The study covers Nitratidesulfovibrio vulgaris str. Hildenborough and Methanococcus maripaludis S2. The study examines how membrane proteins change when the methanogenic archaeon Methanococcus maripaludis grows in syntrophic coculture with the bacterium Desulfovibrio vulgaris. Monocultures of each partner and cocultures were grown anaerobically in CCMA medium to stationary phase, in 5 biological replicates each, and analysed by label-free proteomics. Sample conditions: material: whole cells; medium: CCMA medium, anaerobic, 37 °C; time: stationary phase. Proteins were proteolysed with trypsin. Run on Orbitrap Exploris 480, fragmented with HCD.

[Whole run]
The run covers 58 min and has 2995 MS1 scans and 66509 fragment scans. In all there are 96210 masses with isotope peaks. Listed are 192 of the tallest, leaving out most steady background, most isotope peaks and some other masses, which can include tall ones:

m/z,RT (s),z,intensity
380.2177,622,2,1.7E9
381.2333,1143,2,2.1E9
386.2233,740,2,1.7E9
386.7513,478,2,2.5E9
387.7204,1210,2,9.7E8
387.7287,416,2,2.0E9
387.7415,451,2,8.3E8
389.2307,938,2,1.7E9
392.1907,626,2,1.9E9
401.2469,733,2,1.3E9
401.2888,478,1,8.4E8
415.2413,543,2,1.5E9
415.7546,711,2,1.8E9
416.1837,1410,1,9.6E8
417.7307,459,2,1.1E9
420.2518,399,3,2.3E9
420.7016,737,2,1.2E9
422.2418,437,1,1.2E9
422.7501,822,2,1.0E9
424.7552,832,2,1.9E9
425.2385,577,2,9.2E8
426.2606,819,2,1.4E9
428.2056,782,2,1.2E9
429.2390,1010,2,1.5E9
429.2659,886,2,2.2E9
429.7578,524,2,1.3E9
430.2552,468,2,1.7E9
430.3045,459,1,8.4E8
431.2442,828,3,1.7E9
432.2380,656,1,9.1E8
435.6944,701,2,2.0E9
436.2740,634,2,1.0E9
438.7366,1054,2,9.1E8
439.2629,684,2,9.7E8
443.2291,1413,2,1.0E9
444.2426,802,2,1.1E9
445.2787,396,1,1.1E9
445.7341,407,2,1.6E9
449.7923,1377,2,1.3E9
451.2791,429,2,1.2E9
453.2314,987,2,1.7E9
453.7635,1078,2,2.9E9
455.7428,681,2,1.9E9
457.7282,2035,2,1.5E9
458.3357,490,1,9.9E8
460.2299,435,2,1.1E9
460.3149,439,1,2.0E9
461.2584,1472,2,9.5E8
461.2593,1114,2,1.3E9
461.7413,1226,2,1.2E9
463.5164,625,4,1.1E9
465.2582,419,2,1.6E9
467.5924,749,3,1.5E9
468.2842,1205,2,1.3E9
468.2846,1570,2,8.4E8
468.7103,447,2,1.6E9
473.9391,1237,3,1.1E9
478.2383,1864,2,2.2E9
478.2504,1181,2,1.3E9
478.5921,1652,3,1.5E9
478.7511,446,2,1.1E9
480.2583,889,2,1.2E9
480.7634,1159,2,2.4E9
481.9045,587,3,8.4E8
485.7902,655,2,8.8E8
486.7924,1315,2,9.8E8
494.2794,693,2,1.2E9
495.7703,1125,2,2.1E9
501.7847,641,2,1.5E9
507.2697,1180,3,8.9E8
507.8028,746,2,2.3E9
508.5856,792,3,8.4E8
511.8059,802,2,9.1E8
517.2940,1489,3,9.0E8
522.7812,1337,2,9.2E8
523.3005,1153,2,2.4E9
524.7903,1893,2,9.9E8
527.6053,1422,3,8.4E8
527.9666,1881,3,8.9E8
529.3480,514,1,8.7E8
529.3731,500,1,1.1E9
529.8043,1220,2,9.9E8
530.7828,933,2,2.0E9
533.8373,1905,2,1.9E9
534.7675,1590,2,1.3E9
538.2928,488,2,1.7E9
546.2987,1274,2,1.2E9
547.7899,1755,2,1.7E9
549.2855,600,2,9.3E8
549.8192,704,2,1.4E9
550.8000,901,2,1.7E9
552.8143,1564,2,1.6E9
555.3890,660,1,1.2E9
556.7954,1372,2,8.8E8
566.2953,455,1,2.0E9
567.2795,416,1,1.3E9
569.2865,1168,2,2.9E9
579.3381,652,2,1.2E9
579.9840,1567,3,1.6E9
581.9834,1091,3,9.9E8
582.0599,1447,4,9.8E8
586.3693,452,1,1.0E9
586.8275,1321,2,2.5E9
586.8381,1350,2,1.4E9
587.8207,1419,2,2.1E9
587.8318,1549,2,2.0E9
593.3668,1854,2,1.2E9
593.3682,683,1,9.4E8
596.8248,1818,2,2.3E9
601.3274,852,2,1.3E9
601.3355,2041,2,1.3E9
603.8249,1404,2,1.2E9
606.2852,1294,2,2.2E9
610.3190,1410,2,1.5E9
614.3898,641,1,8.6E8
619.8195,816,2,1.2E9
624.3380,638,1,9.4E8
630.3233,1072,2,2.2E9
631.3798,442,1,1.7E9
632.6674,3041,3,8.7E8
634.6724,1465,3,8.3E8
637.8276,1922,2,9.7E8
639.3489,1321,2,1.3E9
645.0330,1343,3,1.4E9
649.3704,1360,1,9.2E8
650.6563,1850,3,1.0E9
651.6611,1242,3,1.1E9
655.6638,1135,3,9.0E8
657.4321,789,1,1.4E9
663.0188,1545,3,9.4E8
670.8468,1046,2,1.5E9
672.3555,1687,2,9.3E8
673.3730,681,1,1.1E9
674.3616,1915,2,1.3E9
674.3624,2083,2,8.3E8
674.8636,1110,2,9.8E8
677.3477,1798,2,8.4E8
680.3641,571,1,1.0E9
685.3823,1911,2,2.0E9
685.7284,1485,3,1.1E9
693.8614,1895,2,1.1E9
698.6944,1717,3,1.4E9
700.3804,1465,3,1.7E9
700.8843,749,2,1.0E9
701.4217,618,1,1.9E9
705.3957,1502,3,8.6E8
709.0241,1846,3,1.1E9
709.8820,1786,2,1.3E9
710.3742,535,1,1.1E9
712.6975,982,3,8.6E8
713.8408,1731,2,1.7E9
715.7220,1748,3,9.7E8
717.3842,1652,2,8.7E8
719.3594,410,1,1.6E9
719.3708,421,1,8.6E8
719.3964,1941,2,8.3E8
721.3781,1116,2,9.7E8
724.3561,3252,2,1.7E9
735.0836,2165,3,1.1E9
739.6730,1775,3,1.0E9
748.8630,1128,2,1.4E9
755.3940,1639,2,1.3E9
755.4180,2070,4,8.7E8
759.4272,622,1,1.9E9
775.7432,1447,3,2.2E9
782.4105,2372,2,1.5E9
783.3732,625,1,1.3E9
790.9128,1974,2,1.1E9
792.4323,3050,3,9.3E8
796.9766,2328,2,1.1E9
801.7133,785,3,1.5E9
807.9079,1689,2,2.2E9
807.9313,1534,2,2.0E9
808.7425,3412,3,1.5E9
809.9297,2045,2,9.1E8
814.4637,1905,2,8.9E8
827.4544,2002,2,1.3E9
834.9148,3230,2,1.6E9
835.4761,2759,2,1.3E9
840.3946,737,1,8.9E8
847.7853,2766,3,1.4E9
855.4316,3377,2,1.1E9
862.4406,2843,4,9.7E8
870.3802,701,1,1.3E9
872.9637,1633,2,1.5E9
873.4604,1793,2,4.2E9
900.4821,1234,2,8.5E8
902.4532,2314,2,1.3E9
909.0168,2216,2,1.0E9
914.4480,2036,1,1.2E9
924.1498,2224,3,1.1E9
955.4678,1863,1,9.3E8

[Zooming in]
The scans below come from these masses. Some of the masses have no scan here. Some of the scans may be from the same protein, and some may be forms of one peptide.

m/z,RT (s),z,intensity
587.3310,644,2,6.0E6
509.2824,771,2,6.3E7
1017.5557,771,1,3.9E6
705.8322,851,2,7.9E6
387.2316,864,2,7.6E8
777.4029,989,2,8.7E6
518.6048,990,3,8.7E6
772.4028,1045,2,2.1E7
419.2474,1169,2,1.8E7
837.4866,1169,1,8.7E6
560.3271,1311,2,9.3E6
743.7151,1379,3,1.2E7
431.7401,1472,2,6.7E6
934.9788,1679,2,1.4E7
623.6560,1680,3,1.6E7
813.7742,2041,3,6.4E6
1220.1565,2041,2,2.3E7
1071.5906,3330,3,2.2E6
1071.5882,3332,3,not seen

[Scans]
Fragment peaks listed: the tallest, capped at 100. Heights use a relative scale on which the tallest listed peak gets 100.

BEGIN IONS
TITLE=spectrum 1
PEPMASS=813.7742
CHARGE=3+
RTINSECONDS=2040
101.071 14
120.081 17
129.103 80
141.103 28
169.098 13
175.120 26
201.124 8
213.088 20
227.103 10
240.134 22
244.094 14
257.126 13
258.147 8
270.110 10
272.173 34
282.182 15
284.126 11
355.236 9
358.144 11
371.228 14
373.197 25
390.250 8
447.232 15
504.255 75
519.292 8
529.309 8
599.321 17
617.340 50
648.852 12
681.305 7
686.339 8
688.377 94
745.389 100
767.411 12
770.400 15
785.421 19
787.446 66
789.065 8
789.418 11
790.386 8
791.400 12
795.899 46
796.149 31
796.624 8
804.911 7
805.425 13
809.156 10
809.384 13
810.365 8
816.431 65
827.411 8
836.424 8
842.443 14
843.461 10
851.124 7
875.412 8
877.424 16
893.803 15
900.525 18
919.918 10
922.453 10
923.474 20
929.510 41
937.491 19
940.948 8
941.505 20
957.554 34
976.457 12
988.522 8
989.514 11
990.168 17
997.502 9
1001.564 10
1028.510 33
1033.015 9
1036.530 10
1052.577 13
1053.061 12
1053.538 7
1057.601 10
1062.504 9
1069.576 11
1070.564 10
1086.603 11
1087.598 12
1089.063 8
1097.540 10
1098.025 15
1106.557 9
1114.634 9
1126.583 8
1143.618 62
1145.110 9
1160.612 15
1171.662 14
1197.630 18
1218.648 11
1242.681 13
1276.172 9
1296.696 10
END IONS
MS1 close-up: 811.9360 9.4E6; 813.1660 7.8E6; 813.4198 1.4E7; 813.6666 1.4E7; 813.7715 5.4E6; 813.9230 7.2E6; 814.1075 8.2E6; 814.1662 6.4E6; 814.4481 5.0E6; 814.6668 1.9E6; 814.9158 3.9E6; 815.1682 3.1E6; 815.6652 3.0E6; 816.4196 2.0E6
Fragment annotation:
  101.071 imm. Q
  175.120 y1
  201.124 b2
  240.134 int SVA-H2O
  244.094 int GEG
  258.147 int SVA
  282.182 b3-H2O
  371.228 b4
  447.232 y4
  504.255 y5
  599.321 y6-H2O
  617.340 y6
  688.377 y7
  767.411 b10-H2O
  785.421 b10
  787.446 y8
  842.443 b11
  900.525 y9
  941.505 b12
  957.554 y10
  1069.576 b13
  1070.564 y24++
  1086.603 y11
  1087.598 y11 iso1
  1126.583 y12-NH3
  1143.618 y12
  1197.630 b14
  1242.681 y13
  1296.696 b15
Proposed peptides:
1. ISVAGGGSGVGVQQVGEGLVAIGNTGR | confident, 99%
Likely interfering peptide: APDGTMQDFLAGENRYALLEKIAPEESKR [z=4] - b2 169.098, b3 284.126, y3 390.250, y4 519.292, y6 745.389, y8 929.510, y9 1057.601

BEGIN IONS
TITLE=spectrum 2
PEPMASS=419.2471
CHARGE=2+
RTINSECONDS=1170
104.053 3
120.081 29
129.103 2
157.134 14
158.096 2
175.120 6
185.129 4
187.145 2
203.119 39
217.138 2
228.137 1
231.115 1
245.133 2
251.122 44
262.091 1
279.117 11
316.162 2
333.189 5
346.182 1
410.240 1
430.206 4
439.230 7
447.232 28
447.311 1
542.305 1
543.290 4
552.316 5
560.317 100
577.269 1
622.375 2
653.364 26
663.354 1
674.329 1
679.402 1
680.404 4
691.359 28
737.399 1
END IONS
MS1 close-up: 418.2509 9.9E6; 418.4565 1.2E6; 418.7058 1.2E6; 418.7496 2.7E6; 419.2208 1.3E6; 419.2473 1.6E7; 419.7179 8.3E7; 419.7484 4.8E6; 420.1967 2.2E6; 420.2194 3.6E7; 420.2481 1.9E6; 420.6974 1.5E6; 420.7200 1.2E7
Fragment annotation:
  157.134 a2
  175.120 y1
  185.129 b2
  410.240 p-H2O++
  439.230 y3
  552.316 y4
  653.364 y5
Proposed peptides:
1. AITLYTR | fairly confident, 95%
Likely interfering peptide: FMLNTGR [z=2] - b2 279.117, y3 333.189, y4 447.232, y5 560.317, y6 691.359

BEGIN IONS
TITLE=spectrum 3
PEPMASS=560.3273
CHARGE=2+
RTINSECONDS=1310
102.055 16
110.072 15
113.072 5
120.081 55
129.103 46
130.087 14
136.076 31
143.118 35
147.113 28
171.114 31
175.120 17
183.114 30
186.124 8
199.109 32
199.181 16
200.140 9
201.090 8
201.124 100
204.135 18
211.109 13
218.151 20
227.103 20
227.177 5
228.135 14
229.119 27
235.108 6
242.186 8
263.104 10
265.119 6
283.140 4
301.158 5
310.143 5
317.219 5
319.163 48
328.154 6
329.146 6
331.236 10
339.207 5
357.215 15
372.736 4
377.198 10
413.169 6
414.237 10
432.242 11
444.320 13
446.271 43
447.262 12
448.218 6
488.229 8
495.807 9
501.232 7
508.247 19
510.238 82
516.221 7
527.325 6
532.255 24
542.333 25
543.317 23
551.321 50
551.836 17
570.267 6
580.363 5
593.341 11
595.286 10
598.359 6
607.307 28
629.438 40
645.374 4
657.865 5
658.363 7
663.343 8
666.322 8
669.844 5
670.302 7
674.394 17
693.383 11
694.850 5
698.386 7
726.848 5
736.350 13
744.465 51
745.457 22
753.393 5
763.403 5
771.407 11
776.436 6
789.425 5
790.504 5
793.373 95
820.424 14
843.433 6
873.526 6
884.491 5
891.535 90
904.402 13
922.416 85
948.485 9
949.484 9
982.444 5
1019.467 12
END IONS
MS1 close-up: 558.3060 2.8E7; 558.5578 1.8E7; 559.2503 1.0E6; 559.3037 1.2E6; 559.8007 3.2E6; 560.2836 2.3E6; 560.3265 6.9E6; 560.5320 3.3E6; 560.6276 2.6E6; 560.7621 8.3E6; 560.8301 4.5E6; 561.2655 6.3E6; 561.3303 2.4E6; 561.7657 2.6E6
Fragment annotation:
  102.055 a1
  120.081 imm. F
  129.103 y1-H2O
  130.087 y1-NH3
  147.113 y1
  200.140 y2-H2O
  201.124 a2
  211.109 b2-H2O
  218.151 y2
  229.119 b2
  331.236 y3
  372.736 y7++
  414.237 int DGKL
  444.320 y4
  446.271 y8++
  448.218 int FDGK
  495.807 y9++
  551.321 p-H2O++
  629.438 y6
  744.465 y7
  771.407 b7-H2O
  789.425 b7
  873.526 y8-H2O
  884.491 b8-H2O
  891.535 y8
Proposed peptides:
1. EVFDGKLLAK | confident, 99%
Likely interfering peptide: TPEGEVMAMR [z=2] - y1 175.120, b2 199.109, b3 328.154, y3 377.198, y5 607.307, y6 736.350, y7 793.373, y8 922.416, y9 1019.467

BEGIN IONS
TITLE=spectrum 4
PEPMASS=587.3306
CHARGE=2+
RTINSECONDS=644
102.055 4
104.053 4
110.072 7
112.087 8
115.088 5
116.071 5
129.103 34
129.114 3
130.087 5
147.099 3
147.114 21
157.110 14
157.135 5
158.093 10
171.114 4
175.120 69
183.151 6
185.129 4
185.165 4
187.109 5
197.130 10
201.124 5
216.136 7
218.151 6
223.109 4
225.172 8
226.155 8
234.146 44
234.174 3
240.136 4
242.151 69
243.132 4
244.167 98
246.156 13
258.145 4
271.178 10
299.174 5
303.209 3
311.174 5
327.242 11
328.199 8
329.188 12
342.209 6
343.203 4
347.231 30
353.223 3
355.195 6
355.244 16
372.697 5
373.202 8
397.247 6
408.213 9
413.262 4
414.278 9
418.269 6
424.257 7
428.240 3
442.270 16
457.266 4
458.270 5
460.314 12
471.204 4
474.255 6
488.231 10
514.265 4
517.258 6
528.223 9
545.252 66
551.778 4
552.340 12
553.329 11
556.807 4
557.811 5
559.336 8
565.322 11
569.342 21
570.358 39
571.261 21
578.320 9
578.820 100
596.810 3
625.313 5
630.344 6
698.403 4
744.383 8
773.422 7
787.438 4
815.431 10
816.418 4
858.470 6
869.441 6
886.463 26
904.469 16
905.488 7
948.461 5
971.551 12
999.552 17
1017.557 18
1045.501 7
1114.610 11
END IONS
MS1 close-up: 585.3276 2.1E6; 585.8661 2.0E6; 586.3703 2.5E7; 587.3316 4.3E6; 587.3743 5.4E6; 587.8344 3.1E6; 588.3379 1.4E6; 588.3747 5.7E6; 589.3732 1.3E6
Fragment annotation:
  104.053 imm. M
  112.087 imm. R-NH3
  129.114 a1
  157.110 y1-H2O
  158.093 y1-NH3
  175.120 y1
  271.178 y2-NH3
  342.209 y3-NH3
  372.697 b6++
  408.213 b7++
  578.320 p-H2O++
  578.820 p-NH3++
  630.344 b5
  744.383 b6
  773.422 y7
  815.431 b7
  858.470 a8
  869.441 b8-NH3
  886.463 b8
  904.469 y8
  971.551 a9
  999.552 b9
  1017.557 y9
Proposed peptides:
1. RIMTQNAAIR | confident, 99%

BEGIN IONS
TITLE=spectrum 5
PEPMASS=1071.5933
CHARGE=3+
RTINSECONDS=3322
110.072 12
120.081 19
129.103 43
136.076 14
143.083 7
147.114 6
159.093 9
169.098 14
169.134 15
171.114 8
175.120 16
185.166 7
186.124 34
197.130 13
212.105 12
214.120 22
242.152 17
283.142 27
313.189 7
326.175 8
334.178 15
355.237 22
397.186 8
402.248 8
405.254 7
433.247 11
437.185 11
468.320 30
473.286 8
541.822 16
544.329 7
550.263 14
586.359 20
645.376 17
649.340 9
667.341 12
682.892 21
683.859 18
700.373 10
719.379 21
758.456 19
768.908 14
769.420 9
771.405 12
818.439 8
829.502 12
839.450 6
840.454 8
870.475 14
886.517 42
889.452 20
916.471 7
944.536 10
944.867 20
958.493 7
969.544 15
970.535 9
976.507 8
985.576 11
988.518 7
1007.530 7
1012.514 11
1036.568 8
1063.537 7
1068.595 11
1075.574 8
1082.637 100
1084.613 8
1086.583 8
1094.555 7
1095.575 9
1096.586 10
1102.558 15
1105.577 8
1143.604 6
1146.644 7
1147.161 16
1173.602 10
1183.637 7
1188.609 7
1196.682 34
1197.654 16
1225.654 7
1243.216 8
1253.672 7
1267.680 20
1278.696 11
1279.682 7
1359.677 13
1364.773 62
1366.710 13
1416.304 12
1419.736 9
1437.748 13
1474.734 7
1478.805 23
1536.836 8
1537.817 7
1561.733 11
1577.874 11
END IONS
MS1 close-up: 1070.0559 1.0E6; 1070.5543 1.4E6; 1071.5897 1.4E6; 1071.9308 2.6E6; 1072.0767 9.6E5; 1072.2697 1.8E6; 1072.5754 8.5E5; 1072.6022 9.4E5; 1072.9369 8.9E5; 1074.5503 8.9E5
Fragment annotation:
  120.081 imm. F
  136.076 imm. Y
  175.120 y1
  283.142 int NPA
  313.189 int VVN
  334.178 b3
  397.186 int NPAN
  402.248 y3
  405.254 a4
  433.247 b4
  473.286 y4
  541.822 y11++
  544.329 y5
  645.376 y6
  649.340 b6-H2O
  682.892 y14++
  758.456 y7
  829.502 y8
  886.517 y9
  985.576 y10
  1082.637 y11
  1196.682 y12
  1364.773 y14
  1366.710 b13
  1419.736 b14-H2O
  1437.748 b14
  1478.805 y15
  1577.874 y16
Proposed peptides:
1. YGLVSFPFAIDGVAVVVNPANPVGALTAAQVR | confident, 99%
Likely interfering peptide: AAVILISDGEANVGMDPVTAAK [z=2] - b2 143.083, y1 147.114, b3 242.152, b4 355.237, b5 468.320, y6 586.359, y9 889.452, y10 988.518, y11 1102.558, y12 1173.602, b13 1253.672, y16 1561.733

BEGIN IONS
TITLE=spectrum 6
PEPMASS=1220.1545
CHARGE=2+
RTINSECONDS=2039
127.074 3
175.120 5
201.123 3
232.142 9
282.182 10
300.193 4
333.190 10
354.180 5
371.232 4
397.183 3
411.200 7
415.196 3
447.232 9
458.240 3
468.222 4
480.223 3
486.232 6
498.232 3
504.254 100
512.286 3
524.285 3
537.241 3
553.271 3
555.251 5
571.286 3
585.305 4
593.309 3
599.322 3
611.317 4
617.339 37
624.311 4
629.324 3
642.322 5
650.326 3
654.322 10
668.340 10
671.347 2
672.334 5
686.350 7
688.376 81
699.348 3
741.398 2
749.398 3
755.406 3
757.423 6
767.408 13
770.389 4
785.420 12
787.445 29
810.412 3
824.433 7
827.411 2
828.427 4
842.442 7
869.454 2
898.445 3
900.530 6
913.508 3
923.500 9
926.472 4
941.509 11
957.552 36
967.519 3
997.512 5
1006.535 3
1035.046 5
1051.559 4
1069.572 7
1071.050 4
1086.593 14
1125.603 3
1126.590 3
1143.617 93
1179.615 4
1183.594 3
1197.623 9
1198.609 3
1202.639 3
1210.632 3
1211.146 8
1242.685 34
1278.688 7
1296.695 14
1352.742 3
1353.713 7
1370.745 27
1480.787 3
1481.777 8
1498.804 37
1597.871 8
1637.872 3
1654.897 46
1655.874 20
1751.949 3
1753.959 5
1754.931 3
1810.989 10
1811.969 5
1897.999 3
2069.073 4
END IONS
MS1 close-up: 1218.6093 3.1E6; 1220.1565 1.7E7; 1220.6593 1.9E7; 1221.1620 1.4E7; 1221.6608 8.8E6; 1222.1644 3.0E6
The same neutral mass as scan 1, in a different charge state and at about the same time. Recurring here: scan 1's y6, y7, y8, y9, y10, y11, y12 and y13.
Fragment annotation:
  175.120 y1
  201.123 b2
  232.142 y2
  282.182 b3-H2O
  300.193 b3
  333.190 y3
  371.232 b4
  447.232 y4
  504.254 y5
  524.285 b7-H2O
  611.317 b8-H2O
  617.339 y6
  629.324 b8
  668.340 b9-H2O
  671.347 y7-NH3
  686.350 b9
  688.376 y7
  741.398 y15-NH3++
  757.423 a10
  767.408 b10-H2O
  785.420 b10
  787.445 y8
  824.433 b11-H2O
  842.442 b11
  900.530 y9
  913.508 a12
  923.500 b12-H2O
  941.509 b12
  957.552 y10
  1006.535 y22++
  1035.046 y23++
  1051.559 b13-H2O
  1069.572 b13
  1086.593 y11
  1125.603 y12-H2O
  1126.590 y12-NH3
  1143.617 y12
  1179.615 b14-H2O
  1197.623 b14
  1211.146 p-H2O++
  1242.685 y13
  1278.688 b15-H2O
  1296.695 b15
  1352.742 y14-H2O
  1353.713 b16
  1370.745 y14
  1480.787 y15-H2O
  1481.777 y15-NH3
  1498.804 y15
  1597.871 y16
  1637.872 y17-NH3
  1654.897 y17
  1751.949 b20
  1753.959 y18
  1810.989 y19
  2069.073 y23
Proposed peptides:
1. ISVAGGGSGVGVQQVGEGLVAIGNTGR | confident, 99%

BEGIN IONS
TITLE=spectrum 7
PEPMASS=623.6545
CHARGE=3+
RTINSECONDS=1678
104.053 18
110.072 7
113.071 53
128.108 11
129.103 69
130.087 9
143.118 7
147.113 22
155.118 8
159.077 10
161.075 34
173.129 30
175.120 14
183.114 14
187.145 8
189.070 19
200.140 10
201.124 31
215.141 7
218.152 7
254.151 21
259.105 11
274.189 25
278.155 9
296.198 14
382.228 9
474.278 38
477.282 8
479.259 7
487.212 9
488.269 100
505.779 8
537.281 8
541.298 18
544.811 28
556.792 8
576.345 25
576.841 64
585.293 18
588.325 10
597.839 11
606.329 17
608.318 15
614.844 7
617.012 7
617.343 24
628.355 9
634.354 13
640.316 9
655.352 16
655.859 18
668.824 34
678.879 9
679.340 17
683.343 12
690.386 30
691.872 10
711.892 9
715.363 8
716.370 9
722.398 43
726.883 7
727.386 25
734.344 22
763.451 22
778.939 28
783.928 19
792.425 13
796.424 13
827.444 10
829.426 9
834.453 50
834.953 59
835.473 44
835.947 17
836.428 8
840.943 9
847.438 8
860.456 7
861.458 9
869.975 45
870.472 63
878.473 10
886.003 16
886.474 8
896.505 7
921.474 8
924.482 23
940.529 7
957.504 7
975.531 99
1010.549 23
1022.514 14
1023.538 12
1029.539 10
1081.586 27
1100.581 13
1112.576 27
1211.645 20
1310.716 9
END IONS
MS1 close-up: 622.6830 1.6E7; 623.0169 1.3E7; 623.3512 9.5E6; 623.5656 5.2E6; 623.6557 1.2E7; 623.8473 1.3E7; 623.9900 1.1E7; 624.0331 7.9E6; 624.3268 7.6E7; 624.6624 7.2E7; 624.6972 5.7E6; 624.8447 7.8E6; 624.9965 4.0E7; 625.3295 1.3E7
Fragment annotation:
  104.053 imm. M
  110.072 imm. H
  129.103 y1-H2O
  130.087 y1-NH3
  147.113 y1
  161.075 a2
  189.070 b2
  278.155 y2
  474.278 y4
  505.779 y10++
  541.298 y11++
  597.839 y12++
  655.352 y13++
  655.859 y13++ iso1
  711.892 y14++
  840.943 y17++
  896.505 y8
  1010.549 y10
  1081.586 y11
Proposed peptides:
1. GMSGNLDIAGGTAHIPVMK | fairly confident, 90%
Likely interfering peptide: VTGSSEVVGDIHPEFLGK [z=3] - b2 201.124, y6 690.386, y7 827.444, y8 940.529, y10 1112.576, y11 1211.645, y12 1310.716

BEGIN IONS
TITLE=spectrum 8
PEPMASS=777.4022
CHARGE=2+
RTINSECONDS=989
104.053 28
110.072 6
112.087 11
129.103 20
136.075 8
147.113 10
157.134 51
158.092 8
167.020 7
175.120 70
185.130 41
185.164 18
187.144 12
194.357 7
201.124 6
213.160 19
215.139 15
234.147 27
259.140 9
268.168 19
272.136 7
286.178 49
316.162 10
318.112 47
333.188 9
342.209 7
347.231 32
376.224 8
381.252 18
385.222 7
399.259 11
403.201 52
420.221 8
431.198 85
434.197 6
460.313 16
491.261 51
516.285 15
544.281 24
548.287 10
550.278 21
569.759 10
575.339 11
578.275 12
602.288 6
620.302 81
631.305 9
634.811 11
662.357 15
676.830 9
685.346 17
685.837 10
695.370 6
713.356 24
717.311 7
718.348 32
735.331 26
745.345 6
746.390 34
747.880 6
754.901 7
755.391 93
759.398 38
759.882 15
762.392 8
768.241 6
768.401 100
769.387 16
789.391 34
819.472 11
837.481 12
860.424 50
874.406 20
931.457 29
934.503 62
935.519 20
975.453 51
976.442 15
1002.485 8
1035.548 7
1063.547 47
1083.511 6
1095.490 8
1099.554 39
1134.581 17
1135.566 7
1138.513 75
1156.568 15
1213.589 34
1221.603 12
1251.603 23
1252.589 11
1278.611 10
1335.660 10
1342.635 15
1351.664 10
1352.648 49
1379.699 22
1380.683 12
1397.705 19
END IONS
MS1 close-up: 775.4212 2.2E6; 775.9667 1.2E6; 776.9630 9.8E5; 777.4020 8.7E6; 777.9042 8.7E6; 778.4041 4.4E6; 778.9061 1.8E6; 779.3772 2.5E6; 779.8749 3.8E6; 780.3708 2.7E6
Fragment annotation:
  112.087 imm. R-NH3
  136.075 imm. Y
  157.134 a2
  158.092 y1-NH3
  175.120 y1
  185.130 b2
  187.144 int IT-CO
  215.139 int IT
  259.140 y2-NH3
  268.168 b3-H2O
  272.136 int RD
  286.178 b3
  316.162 y3-NH3
  333.188 y3
  381.252 b4-H2O
  399.259 b4
  403.201 y4-NH3
  420.221 y4
  491.261 y5
  569.759 y10-NH3++
  578.275 y10++
  602.288 y6-H2O
  620.302 y6
  631.305 b12-NH3++
  634.811 y11++
  676.830 y12-NH3++
  685.346 y12++
  717.311 y7-H2O
  735.331 y7
  768.401 p-H2O++
  819.472 b7
  874.406 y8-NH3
  934.503 b8
  975.453 y9-NH3
  1035.548 a9
  1063.547 b9
  1134.581 b10
  1138.513 y10-NH3
  1221.603 b11
  1251.603 y11-NH3
  1351.664 y12-H2O
  1352.648 y12-NH3
  1379.699 b13
Proposed peptides:
1. AITLYTRDEASGTR | confident, 99%

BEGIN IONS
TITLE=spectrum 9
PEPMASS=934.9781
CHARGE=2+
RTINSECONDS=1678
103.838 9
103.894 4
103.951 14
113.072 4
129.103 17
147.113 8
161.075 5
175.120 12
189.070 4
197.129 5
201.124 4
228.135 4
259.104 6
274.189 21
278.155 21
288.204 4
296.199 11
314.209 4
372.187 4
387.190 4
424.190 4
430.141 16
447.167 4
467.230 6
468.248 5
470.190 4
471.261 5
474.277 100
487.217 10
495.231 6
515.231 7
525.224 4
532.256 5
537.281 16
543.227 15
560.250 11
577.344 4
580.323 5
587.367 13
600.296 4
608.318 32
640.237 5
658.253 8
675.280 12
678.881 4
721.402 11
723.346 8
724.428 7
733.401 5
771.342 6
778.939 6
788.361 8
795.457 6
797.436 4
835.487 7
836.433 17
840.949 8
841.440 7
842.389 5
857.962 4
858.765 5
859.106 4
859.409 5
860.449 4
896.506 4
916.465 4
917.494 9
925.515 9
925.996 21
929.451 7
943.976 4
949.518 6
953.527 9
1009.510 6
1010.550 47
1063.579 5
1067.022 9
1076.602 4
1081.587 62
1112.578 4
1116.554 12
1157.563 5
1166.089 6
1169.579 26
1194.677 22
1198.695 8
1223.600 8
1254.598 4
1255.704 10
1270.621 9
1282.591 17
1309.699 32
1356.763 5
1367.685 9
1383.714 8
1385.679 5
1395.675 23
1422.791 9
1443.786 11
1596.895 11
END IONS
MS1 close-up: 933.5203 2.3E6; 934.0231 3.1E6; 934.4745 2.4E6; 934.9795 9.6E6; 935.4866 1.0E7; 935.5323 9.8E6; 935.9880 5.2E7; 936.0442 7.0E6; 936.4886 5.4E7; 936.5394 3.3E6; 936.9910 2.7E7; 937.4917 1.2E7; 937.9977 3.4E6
Same neutral mass as scan 7, in a different charge state and at about the same time. Recurring here: scan 7's b2, y1, y2, y4, y8, y10, y11 and y17++.
Fragment annotation:
  129.103 y1-H2O
  147.113 y1
  161.075 a2
  189.070 b2
  197.129 int PV
  228.135 int NL
  259.104 int SGN
  278.155 y2
  372.187 int SGNL
  430.141 b5-NH3
  447.167 b5
  474.277 y4
  532.256 a6
  543.227 b6-NH3
  560.250 b6
  587.367 y5
  658.253 b7-NH3
  675.280 b7
  724.428 y6
  771.342 b8-NH3
  788.361 b8
  795.457 y7
  797.436 y16++
  840.949 y17++
  859.409 b9
  896.506 y8
  953.527 y9
  1010.550 y10
  1063.579 y11-H2O
  1081.587 y11
  1194.677 y12
  1254.598 a14
  1282.591 b14
  1309.699 y13
  1367.685 a15
  1395.675 b15
  1422.791 y14
Proposed peptides:
1. GMSGNLDIAGGTAHIPVMK | confident, 99%
Likely interfering peptide: VTLISTGPKLEQTIDVR [z=2] - y1 175.120, b2 201.124, y2 274.189, b3 314.209, y7 860.449, y11 1255.704, y12 1356.763, y13 1443.786, b15 1596.895

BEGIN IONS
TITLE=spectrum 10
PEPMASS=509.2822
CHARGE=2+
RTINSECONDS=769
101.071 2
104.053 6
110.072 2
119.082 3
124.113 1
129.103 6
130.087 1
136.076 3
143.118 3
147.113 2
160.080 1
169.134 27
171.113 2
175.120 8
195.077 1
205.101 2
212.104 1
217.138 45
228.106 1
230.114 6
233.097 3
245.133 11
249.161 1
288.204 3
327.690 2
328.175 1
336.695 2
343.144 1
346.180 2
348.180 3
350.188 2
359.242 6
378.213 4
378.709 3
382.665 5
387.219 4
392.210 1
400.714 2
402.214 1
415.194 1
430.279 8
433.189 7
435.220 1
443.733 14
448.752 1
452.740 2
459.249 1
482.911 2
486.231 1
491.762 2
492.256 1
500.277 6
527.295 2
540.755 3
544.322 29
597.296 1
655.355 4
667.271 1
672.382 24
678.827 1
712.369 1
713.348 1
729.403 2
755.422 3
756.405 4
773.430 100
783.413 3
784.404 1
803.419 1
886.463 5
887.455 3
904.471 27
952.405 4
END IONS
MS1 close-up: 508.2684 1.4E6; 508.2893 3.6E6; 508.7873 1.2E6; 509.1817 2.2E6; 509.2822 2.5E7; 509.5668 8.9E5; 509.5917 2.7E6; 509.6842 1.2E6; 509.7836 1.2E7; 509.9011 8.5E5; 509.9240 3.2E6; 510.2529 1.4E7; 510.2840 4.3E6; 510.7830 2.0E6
Relative to scan 4, the neutral mass is about 156.10 Da lighter. Shared peaks include that scan's y1, y7 and y8.
Fragment annotation:
  101.071 imm. Q
  104.053 imm. M
  175.120 y1
  205.101 int MT-CO
  212.104 int TQ-H2O
  217.138 a2
  230.114 int TQ
  233.097 int MT
  245.133 b2
  288.204 y2
  336.695 y6++
  346.180 b3
  359.242 y3
  378.213 y7-H2O++
  378.709 y7-NH3++
  387.219 y7++
  415.194 int TQNA
  430.279 y4
  443.733 y8-H2O++
  452.740 y8++
  500.277 p-H2O++
  527.295 y5-NH3
  544.322 y5
  655.355 y6-NH3
  672.382 y6
  755.422 y7-H2O
  756.405 y7-NH3
  773.430 y7
  886.463 y8-H2O
  904.471 y8
Proposed peptides:
1. IMTQNAAIR | confident, 99%

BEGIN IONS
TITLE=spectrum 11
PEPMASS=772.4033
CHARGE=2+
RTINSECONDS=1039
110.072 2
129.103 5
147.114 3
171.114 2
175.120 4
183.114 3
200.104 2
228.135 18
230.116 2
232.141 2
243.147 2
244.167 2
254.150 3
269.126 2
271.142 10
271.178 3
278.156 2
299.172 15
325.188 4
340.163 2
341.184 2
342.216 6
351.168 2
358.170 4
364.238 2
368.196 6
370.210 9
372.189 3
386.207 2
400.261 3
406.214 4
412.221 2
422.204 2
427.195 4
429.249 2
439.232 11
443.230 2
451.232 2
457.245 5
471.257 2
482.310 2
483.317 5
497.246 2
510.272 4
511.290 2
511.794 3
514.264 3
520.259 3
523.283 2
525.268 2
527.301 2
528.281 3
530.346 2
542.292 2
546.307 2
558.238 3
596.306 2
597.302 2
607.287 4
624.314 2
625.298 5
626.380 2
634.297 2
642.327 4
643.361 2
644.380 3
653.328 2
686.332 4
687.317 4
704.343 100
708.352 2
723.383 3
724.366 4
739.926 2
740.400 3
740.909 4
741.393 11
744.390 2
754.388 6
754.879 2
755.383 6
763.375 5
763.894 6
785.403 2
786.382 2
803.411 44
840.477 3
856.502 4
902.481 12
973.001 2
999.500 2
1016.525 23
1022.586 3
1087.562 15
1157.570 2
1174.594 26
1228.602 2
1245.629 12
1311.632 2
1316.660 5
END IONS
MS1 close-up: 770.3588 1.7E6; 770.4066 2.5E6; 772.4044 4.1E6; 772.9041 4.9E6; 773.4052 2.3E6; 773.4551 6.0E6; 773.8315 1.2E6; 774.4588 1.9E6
Fragment annotation:
  129.103 y1-H2O
  147.114 y1
  171.114 int AV
  228.135 b3
  230.116 int AAS
  271.178 a4
  278.156 y2
  299.172 b4
  342.216 a5
  370.210 b5
  372.189 int SANV
  406.214 y4
  427.195 int PSNGA
  429.249 a6
  439.232 b6-H2O
  443.230 y9-NH3++
  457.245 b6
  510.272 b7-H2O
  520.259 y5
  528.281 b7
  558.238 int PSNGAM
  607.287 y6
  624.314 b8-H2O
  625.298 b8-NH3
  642.327 b8
  686.332 y7-H2O
  687.317 y7-NH3
  704.343 y7
  723.383 b9-H2O
  724.366 b9-NH3
  741.393 b9
  763.894 p-NH3++
  785.403 y8-H2O
  786.382 y8-NH3
  803.411 y8
  902.481 y9
  999.500 y10-NH3
  1016.525 y10
  1087.562 y11
  1157.570 y12-NH3
  1174.594 y12
  1228.602 y13-NH3
  1245.629 y13
  1316.660 y14
Proposed peptides:
1. GAVAASANVVPSNGAMK | confident, 99%

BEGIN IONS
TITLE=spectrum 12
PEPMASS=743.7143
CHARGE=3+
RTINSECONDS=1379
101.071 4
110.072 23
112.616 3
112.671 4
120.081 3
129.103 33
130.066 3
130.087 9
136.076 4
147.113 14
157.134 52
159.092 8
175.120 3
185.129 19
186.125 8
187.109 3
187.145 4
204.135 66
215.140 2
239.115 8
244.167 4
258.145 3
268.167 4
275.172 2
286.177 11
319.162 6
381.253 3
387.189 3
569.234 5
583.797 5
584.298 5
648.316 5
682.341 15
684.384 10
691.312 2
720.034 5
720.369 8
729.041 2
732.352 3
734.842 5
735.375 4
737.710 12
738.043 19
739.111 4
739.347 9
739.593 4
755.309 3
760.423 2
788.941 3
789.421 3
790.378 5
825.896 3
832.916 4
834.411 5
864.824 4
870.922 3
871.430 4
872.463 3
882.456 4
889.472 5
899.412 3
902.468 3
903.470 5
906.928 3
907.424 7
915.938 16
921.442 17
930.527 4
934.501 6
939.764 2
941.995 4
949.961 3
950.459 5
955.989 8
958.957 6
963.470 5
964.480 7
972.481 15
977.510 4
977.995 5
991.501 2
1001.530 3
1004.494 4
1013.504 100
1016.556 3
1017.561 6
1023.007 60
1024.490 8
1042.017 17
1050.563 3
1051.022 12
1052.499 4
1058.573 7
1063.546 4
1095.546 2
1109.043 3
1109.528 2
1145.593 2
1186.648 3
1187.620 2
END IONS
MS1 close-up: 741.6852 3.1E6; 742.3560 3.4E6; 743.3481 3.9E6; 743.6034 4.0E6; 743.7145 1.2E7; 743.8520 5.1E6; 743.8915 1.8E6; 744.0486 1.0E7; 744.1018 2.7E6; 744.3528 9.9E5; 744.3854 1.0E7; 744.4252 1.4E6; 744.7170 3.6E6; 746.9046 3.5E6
Against scan 8, the neutral mass is about 675.33 Da heavier. Shared peaks include that scan's b2, b3, b8 and b9. Shifted by that mass, divided by the ion's charge: scan 8's y4 to 1095.546 (y10 here), y10++ to 915.938 (y16++ here), y11++ to 972.481 (y17++ here), y12++ to 1023.007 (y18++ here).
Fragment annotation:
  120.081 imm. F
  129.103 y1-H2O
  130.087 y1-NH3
  136.076 imm. Y
  147.113 y1
  157.134 a2
  185.129 b2
  186.125 y2-H2O
  187.109 y2-NH3
  187.145 int IT-CO
  204.135 y2
  215.140 int IT
  268.167 b3-H2O
  286.177 b3
  319.162 y3
  381.253 b4-H2O
  583.797 y11++
  584.298 y11++ iso1
  648.316 y12++
  682.341 y18+++
  720.034 y19+++
  720.369 y19+++ iso1
  737.710 p-H2O+++
  738.043 p-NH3+++
  825.896 y15-NH3++
  832.916 b15++
  834.411 y15++
  882.456 b16++
  906.928 y16-H2O++
  907.424 y16-NH3++
  915.938 y16++
  934.501 b8
  955.989 b17++
  963.470 y17-H2O++
  972.481 y17++
  1004.494 b18-H2O++
  1013.504 b18++
  1023.007 y18++
  1042.017 b19++
  1063.546 b9
  1095.546 y10
Proposed peptides:
1. AITLYTRDEASGTREVFDGK | confident, 99%

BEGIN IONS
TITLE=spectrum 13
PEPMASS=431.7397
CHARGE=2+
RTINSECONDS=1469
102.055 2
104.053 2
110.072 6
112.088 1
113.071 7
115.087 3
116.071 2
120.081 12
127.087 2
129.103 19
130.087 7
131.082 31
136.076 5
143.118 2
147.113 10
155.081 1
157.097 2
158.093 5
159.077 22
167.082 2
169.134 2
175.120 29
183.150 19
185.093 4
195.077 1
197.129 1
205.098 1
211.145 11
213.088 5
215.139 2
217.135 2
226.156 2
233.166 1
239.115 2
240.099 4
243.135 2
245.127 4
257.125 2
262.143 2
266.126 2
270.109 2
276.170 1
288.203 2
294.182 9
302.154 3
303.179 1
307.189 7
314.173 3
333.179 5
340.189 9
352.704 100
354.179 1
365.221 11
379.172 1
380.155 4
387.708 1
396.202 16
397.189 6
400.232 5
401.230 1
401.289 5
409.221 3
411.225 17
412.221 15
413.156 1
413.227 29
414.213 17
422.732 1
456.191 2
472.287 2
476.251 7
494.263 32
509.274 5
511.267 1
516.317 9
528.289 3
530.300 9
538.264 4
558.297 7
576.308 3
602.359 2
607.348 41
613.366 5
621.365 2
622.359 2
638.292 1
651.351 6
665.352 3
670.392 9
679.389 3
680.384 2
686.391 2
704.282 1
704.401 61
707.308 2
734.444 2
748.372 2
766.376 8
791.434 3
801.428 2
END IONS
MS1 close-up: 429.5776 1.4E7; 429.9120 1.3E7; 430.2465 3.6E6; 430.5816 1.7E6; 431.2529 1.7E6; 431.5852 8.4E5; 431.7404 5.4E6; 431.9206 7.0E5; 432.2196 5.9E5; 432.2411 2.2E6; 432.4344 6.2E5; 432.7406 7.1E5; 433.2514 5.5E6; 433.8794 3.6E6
Fragment annotation:
  102.055 imm. E
  120.081 imm. F
  129.103 y1-H2O
  130.087 y1-NH3
  131.082 a2
  147.113 y1
  157.097 int SP-CO
  159.077 b2
  167.082 int SP-H2O
  183.150 int PL-CO
  185.093 int SP
  211.145 int PL
  215.139 int LE-CO
  243.135 int LE
  276.170 y2-H2O
  294.182 y2
  314.173 int LEA
  340.189 int PLE
  352.704 y6++
  365.221 y3
  387.708 y7-NH3++
  411.225 int PLEA
  422.732 p-H2O++
  476.251 y4-H2O
  494.263 y4
  558.297 int PLEAF
  607.348 y5
  686.391 y6-H2O
  704.401 y6
  791.434 y7
Proposed peptides:
1. ASPLEAFK | confident, 99%

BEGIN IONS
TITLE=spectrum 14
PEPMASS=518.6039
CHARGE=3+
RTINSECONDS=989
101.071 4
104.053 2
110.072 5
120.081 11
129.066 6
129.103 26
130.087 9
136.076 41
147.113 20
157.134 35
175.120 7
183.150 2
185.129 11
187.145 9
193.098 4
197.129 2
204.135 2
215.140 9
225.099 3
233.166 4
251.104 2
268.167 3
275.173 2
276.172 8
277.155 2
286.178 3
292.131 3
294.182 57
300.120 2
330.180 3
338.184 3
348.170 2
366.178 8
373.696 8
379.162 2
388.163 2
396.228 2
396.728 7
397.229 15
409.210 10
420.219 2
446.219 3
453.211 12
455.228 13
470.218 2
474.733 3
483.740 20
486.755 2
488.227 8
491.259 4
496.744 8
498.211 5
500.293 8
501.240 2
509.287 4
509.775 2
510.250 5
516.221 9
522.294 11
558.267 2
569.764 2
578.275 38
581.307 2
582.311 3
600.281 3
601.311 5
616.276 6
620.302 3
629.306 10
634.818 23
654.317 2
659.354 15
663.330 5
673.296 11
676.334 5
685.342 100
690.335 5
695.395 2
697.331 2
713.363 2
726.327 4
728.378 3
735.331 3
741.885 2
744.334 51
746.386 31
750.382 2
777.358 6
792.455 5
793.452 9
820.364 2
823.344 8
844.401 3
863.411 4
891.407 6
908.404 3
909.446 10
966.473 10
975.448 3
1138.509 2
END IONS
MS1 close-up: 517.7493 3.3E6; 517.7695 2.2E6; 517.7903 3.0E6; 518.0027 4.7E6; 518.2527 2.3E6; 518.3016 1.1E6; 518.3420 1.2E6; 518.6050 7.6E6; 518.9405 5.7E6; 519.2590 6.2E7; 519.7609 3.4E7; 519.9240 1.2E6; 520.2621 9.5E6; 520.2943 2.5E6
The same neutral mass as scan 8, in a different charge state and at about the same time. Shared peaks include scan 8's y1, y4, y5, y6, y7, y10++, y11++ and y12++.
Fragment annotation:
  136.076 imm. Y
  157.134 a2
  175.120 y1
  185.129 b2
  268.167 b3-H2O
  286.178 b3
  420.219 y4
  446.219 y8++
  488.227 y9-NH3++
  491.259 y5
  496.744 y9++
  569.764 y10-NH3++
  578.275 y10++
  620.302 y6
  634.818 y11++
  676.334 y12-H2O++
  685.342 y12++
  735.331 y7
  741.885 y13++
  975.448 y9-NH3
  1138.509 y10-NH3
Proposed peptides:
1. AITLYTRDEASGTR | confident, 99%
Likely interfering peptide: AGYSHIDFK [z=2] - b2 129.066, y1 147.113, b3 292.131, y2 294.182, b4 379.162, y3 409.210, b5 516.221, y4 522.294, b6 629.306, y5 659.354, b7 744.334, y6 746.386, b8 891.407, y7 909.446, y8 966.473

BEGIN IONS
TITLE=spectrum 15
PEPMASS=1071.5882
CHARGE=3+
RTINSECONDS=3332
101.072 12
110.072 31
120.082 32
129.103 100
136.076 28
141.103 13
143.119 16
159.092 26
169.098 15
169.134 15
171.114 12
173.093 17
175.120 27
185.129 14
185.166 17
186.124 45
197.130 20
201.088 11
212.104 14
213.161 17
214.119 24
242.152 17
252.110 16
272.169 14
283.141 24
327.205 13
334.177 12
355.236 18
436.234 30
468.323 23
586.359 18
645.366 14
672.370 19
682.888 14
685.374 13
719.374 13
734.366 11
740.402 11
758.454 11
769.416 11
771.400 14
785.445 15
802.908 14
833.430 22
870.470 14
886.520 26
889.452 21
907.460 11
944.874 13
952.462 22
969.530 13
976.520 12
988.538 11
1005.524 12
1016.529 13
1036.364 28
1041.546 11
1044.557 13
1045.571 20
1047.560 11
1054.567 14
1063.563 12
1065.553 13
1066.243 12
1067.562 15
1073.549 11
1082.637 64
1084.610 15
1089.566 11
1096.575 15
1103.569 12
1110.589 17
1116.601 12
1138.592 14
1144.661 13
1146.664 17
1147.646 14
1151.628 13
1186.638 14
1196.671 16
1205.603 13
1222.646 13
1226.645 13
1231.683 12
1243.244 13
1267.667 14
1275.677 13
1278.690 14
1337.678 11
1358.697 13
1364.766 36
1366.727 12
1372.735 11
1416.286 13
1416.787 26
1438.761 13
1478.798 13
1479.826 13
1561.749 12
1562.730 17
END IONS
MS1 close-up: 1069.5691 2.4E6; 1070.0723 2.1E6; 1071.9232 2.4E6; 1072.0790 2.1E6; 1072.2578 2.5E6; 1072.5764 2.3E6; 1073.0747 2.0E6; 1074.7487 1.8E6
The same precursor as scan 5 and at about the same time. Shared peaks include that scan's y6, y7, y9, y11, y12, y14, y14++ and y15.
Fragment annotation:
  101.072 imm. Q
  120.082 imm. F
  136.076 imm. Y
  175.120 y1
  334.177 b3
  645.366 y6
  682.888 y14++
  758.454 y7
  886.520 y9
  1082.637 y11
  1151.628 y24++
  1196.671 y12
  1364.766 y14
  1366.727 b13
  1478.798 y15
Proposed peptides:
1. YGLVSFPFAIDGVAVVVNPANPVGALTAAQVR | fairly confident, 90%
Likely interfering peptide: AAVILISDGEANVGMDPVTAAK [z=2] - b3 242.152, b4 355.236, b5 468.323, y6 586.359, y9 889.452, b10 969.530

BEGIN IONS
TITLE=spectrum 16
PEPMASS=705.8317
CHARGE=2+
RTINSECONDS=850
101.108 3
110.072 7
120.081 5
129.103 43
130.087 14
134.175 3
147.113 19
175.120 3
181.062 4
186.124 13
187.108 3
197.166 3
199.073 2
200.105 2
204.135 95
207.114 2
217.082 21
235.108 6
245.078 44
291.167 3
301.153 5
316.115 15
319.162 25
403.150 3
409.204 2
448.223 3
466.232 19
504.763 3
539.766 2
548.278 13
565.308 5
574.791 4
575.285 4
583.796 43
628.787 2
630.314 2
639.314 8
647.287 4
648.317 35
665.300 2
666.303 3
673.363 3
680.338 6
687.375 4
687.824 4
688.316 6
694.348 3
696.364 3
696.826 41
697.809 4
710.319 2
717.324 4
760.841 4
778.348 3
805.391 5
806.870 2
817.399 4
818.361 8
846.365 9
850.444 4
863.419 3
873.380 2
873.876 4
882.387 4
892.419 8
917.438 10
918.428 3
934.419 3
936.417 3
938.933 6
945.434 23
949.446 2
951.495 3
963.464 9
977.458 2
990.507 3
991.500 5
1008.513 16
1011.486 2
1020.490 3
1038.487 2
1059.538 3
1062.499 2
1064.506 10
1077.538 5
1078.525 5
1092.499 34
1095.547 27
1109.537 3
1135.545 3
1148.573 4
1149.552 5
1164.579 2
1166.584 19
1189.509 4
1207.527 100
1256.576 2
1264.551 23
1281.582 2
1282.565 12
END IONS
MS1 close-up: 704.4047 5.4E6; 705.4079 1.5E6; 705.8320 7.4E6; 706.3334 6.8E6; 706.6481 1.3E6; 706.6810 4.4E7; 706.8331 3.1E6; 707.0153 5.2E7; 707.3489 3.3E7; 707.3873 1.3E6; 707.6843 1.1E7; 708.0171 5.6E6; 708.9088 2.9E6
Against scan 12, the neutral mass is about 818.47 Da lighter. Recurring here: that scan's y1, y2, y3, y10, y11++ and y12++. Moved by the same mass: scan 12's b9 to 245.078 (b2 here).
Fragment annotation:
  101.108 imm. K
  120.081 imm. F
  129.103 y1-H2O
  130.087 y1-NH3
  147.113 y1
  186.124 y2-H2O
  187.108 y2-NH3
  204.135 y2
  217.082 a2
  245.078 b2
  301.153 y3-H2O
  316.115 b3
  319.162 y3
  403.150 b4
  448.223 y4-H2O
  466.232 y4
  504.763 y9++
  539.766 y10-NH3++
  548.278 y10++
  574.791 y11-H2O++
  575.285 y11-NH3++
  583.796 y11++
  639.314 y12-H2O++
  648.317 y12++
  694.348 y6
  696.826 p-H2O++
  717.324 b7
  846.365 b8
  850.444 y7
  917.438 a9
  945.434 b9
  951.495 y8
  990.507 y9-H2O
  1008.513 y9
  1064.506 a10
  1077.538 y10-H2O
  1078.525 y10-NH3
  1092.499 b10
  1095.547 y10
  1148.573 y11-H2O
  1149.552 y11-NH3
  1166.584 y11
  1189.509 b11-H2O
  1207.527 b11
  1264.551 b12
Proposed peptides:
1. DEASGTREVFDGK | confident, 99%
Likely interfering peptide: KIIQDTYGGMGHHGGGAFSGK [z=3] - y3 291.167, y8 680.338, y9 817.399, y11 1011.486, b11 1164.579

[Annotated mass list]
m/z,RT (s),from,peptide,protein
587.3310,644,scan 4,RIMTQNAAIR,Phosphate-binding protein (Q728D6)
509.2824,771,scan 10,IMTQNAAIR,Phosphate-binding protein (Q728D6)
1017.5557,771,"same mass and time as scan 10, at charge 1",IMTQNAAIR,Phosphate-binding protein (Q728D6)
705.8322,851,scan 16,DEASGTREVFDGK,Phosphate-binding protein (Q728D6)
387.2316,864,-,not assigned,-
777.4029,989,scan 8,AITLYTRDEASGTR,Phosphate-binding protein (Q728D6)
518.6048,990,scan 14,AITLYTRDEASGTR,Phosphate-binding protein (Q728D6)
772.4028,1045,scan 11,GAVAASANVVPSNGAMK,Phosphate-binding protein (Q728D6)
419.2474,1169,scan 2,AITLYTR,Phosphate-binding protein (Q728D6)
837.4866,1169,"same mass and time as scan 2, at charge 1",AITLYTR,Phosphate-binding protein (Q728D6)
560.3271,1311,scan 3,EVFDGKLLAK,Phosphate-binding protein (Q728D6)
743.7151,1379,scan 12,AITLYTRDEASGTREVFDGK,Phosphate-binding protein (Q728D6)
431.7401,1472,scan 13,ASPLEAFK,Phosphate-binding protein (Q728D6)
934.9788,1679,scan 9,GMSGNLDIAGGTAHIPVMK,Phosphate-binding protein (Q728D6)
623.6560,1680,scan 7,GMSGNLDIAGGTAHIPVMK,Phosphate-binding protein (Q728D6)
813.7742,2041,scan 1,ISVAGGGSGVGVQQVGEGLVAIGNTGR,Phosphate-binding protein (Q728D6)
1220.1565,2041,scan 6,ISVAGGGSGVGVQQVGEGLVAIGNTGR,Phosphate-binding protein (Q728D6)
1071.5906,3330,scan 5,YGLVSFPFAIDGVAVVVNPANPVGALTAAQVR,Phosphate-binding protein (Q728D6)
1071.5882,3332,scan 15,YGLVSFPFAIDGVAVVVNPANPVGALTAAQVR,Phosphate-binding protein (Q728D6)

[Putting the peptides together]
- Scans 1, 2, 3, 4, 5, 6, 7, 8, 9, 10, 11, 12, 13, 14, 15 and 16: 12 peptides of Phosphate-binding protein (DVU_2667, Q728D6, Nitratidesulfovibrio vulgaris). These scans cover residues 39-65, 70-106, 116-147 and 166-206 of its 292 residues.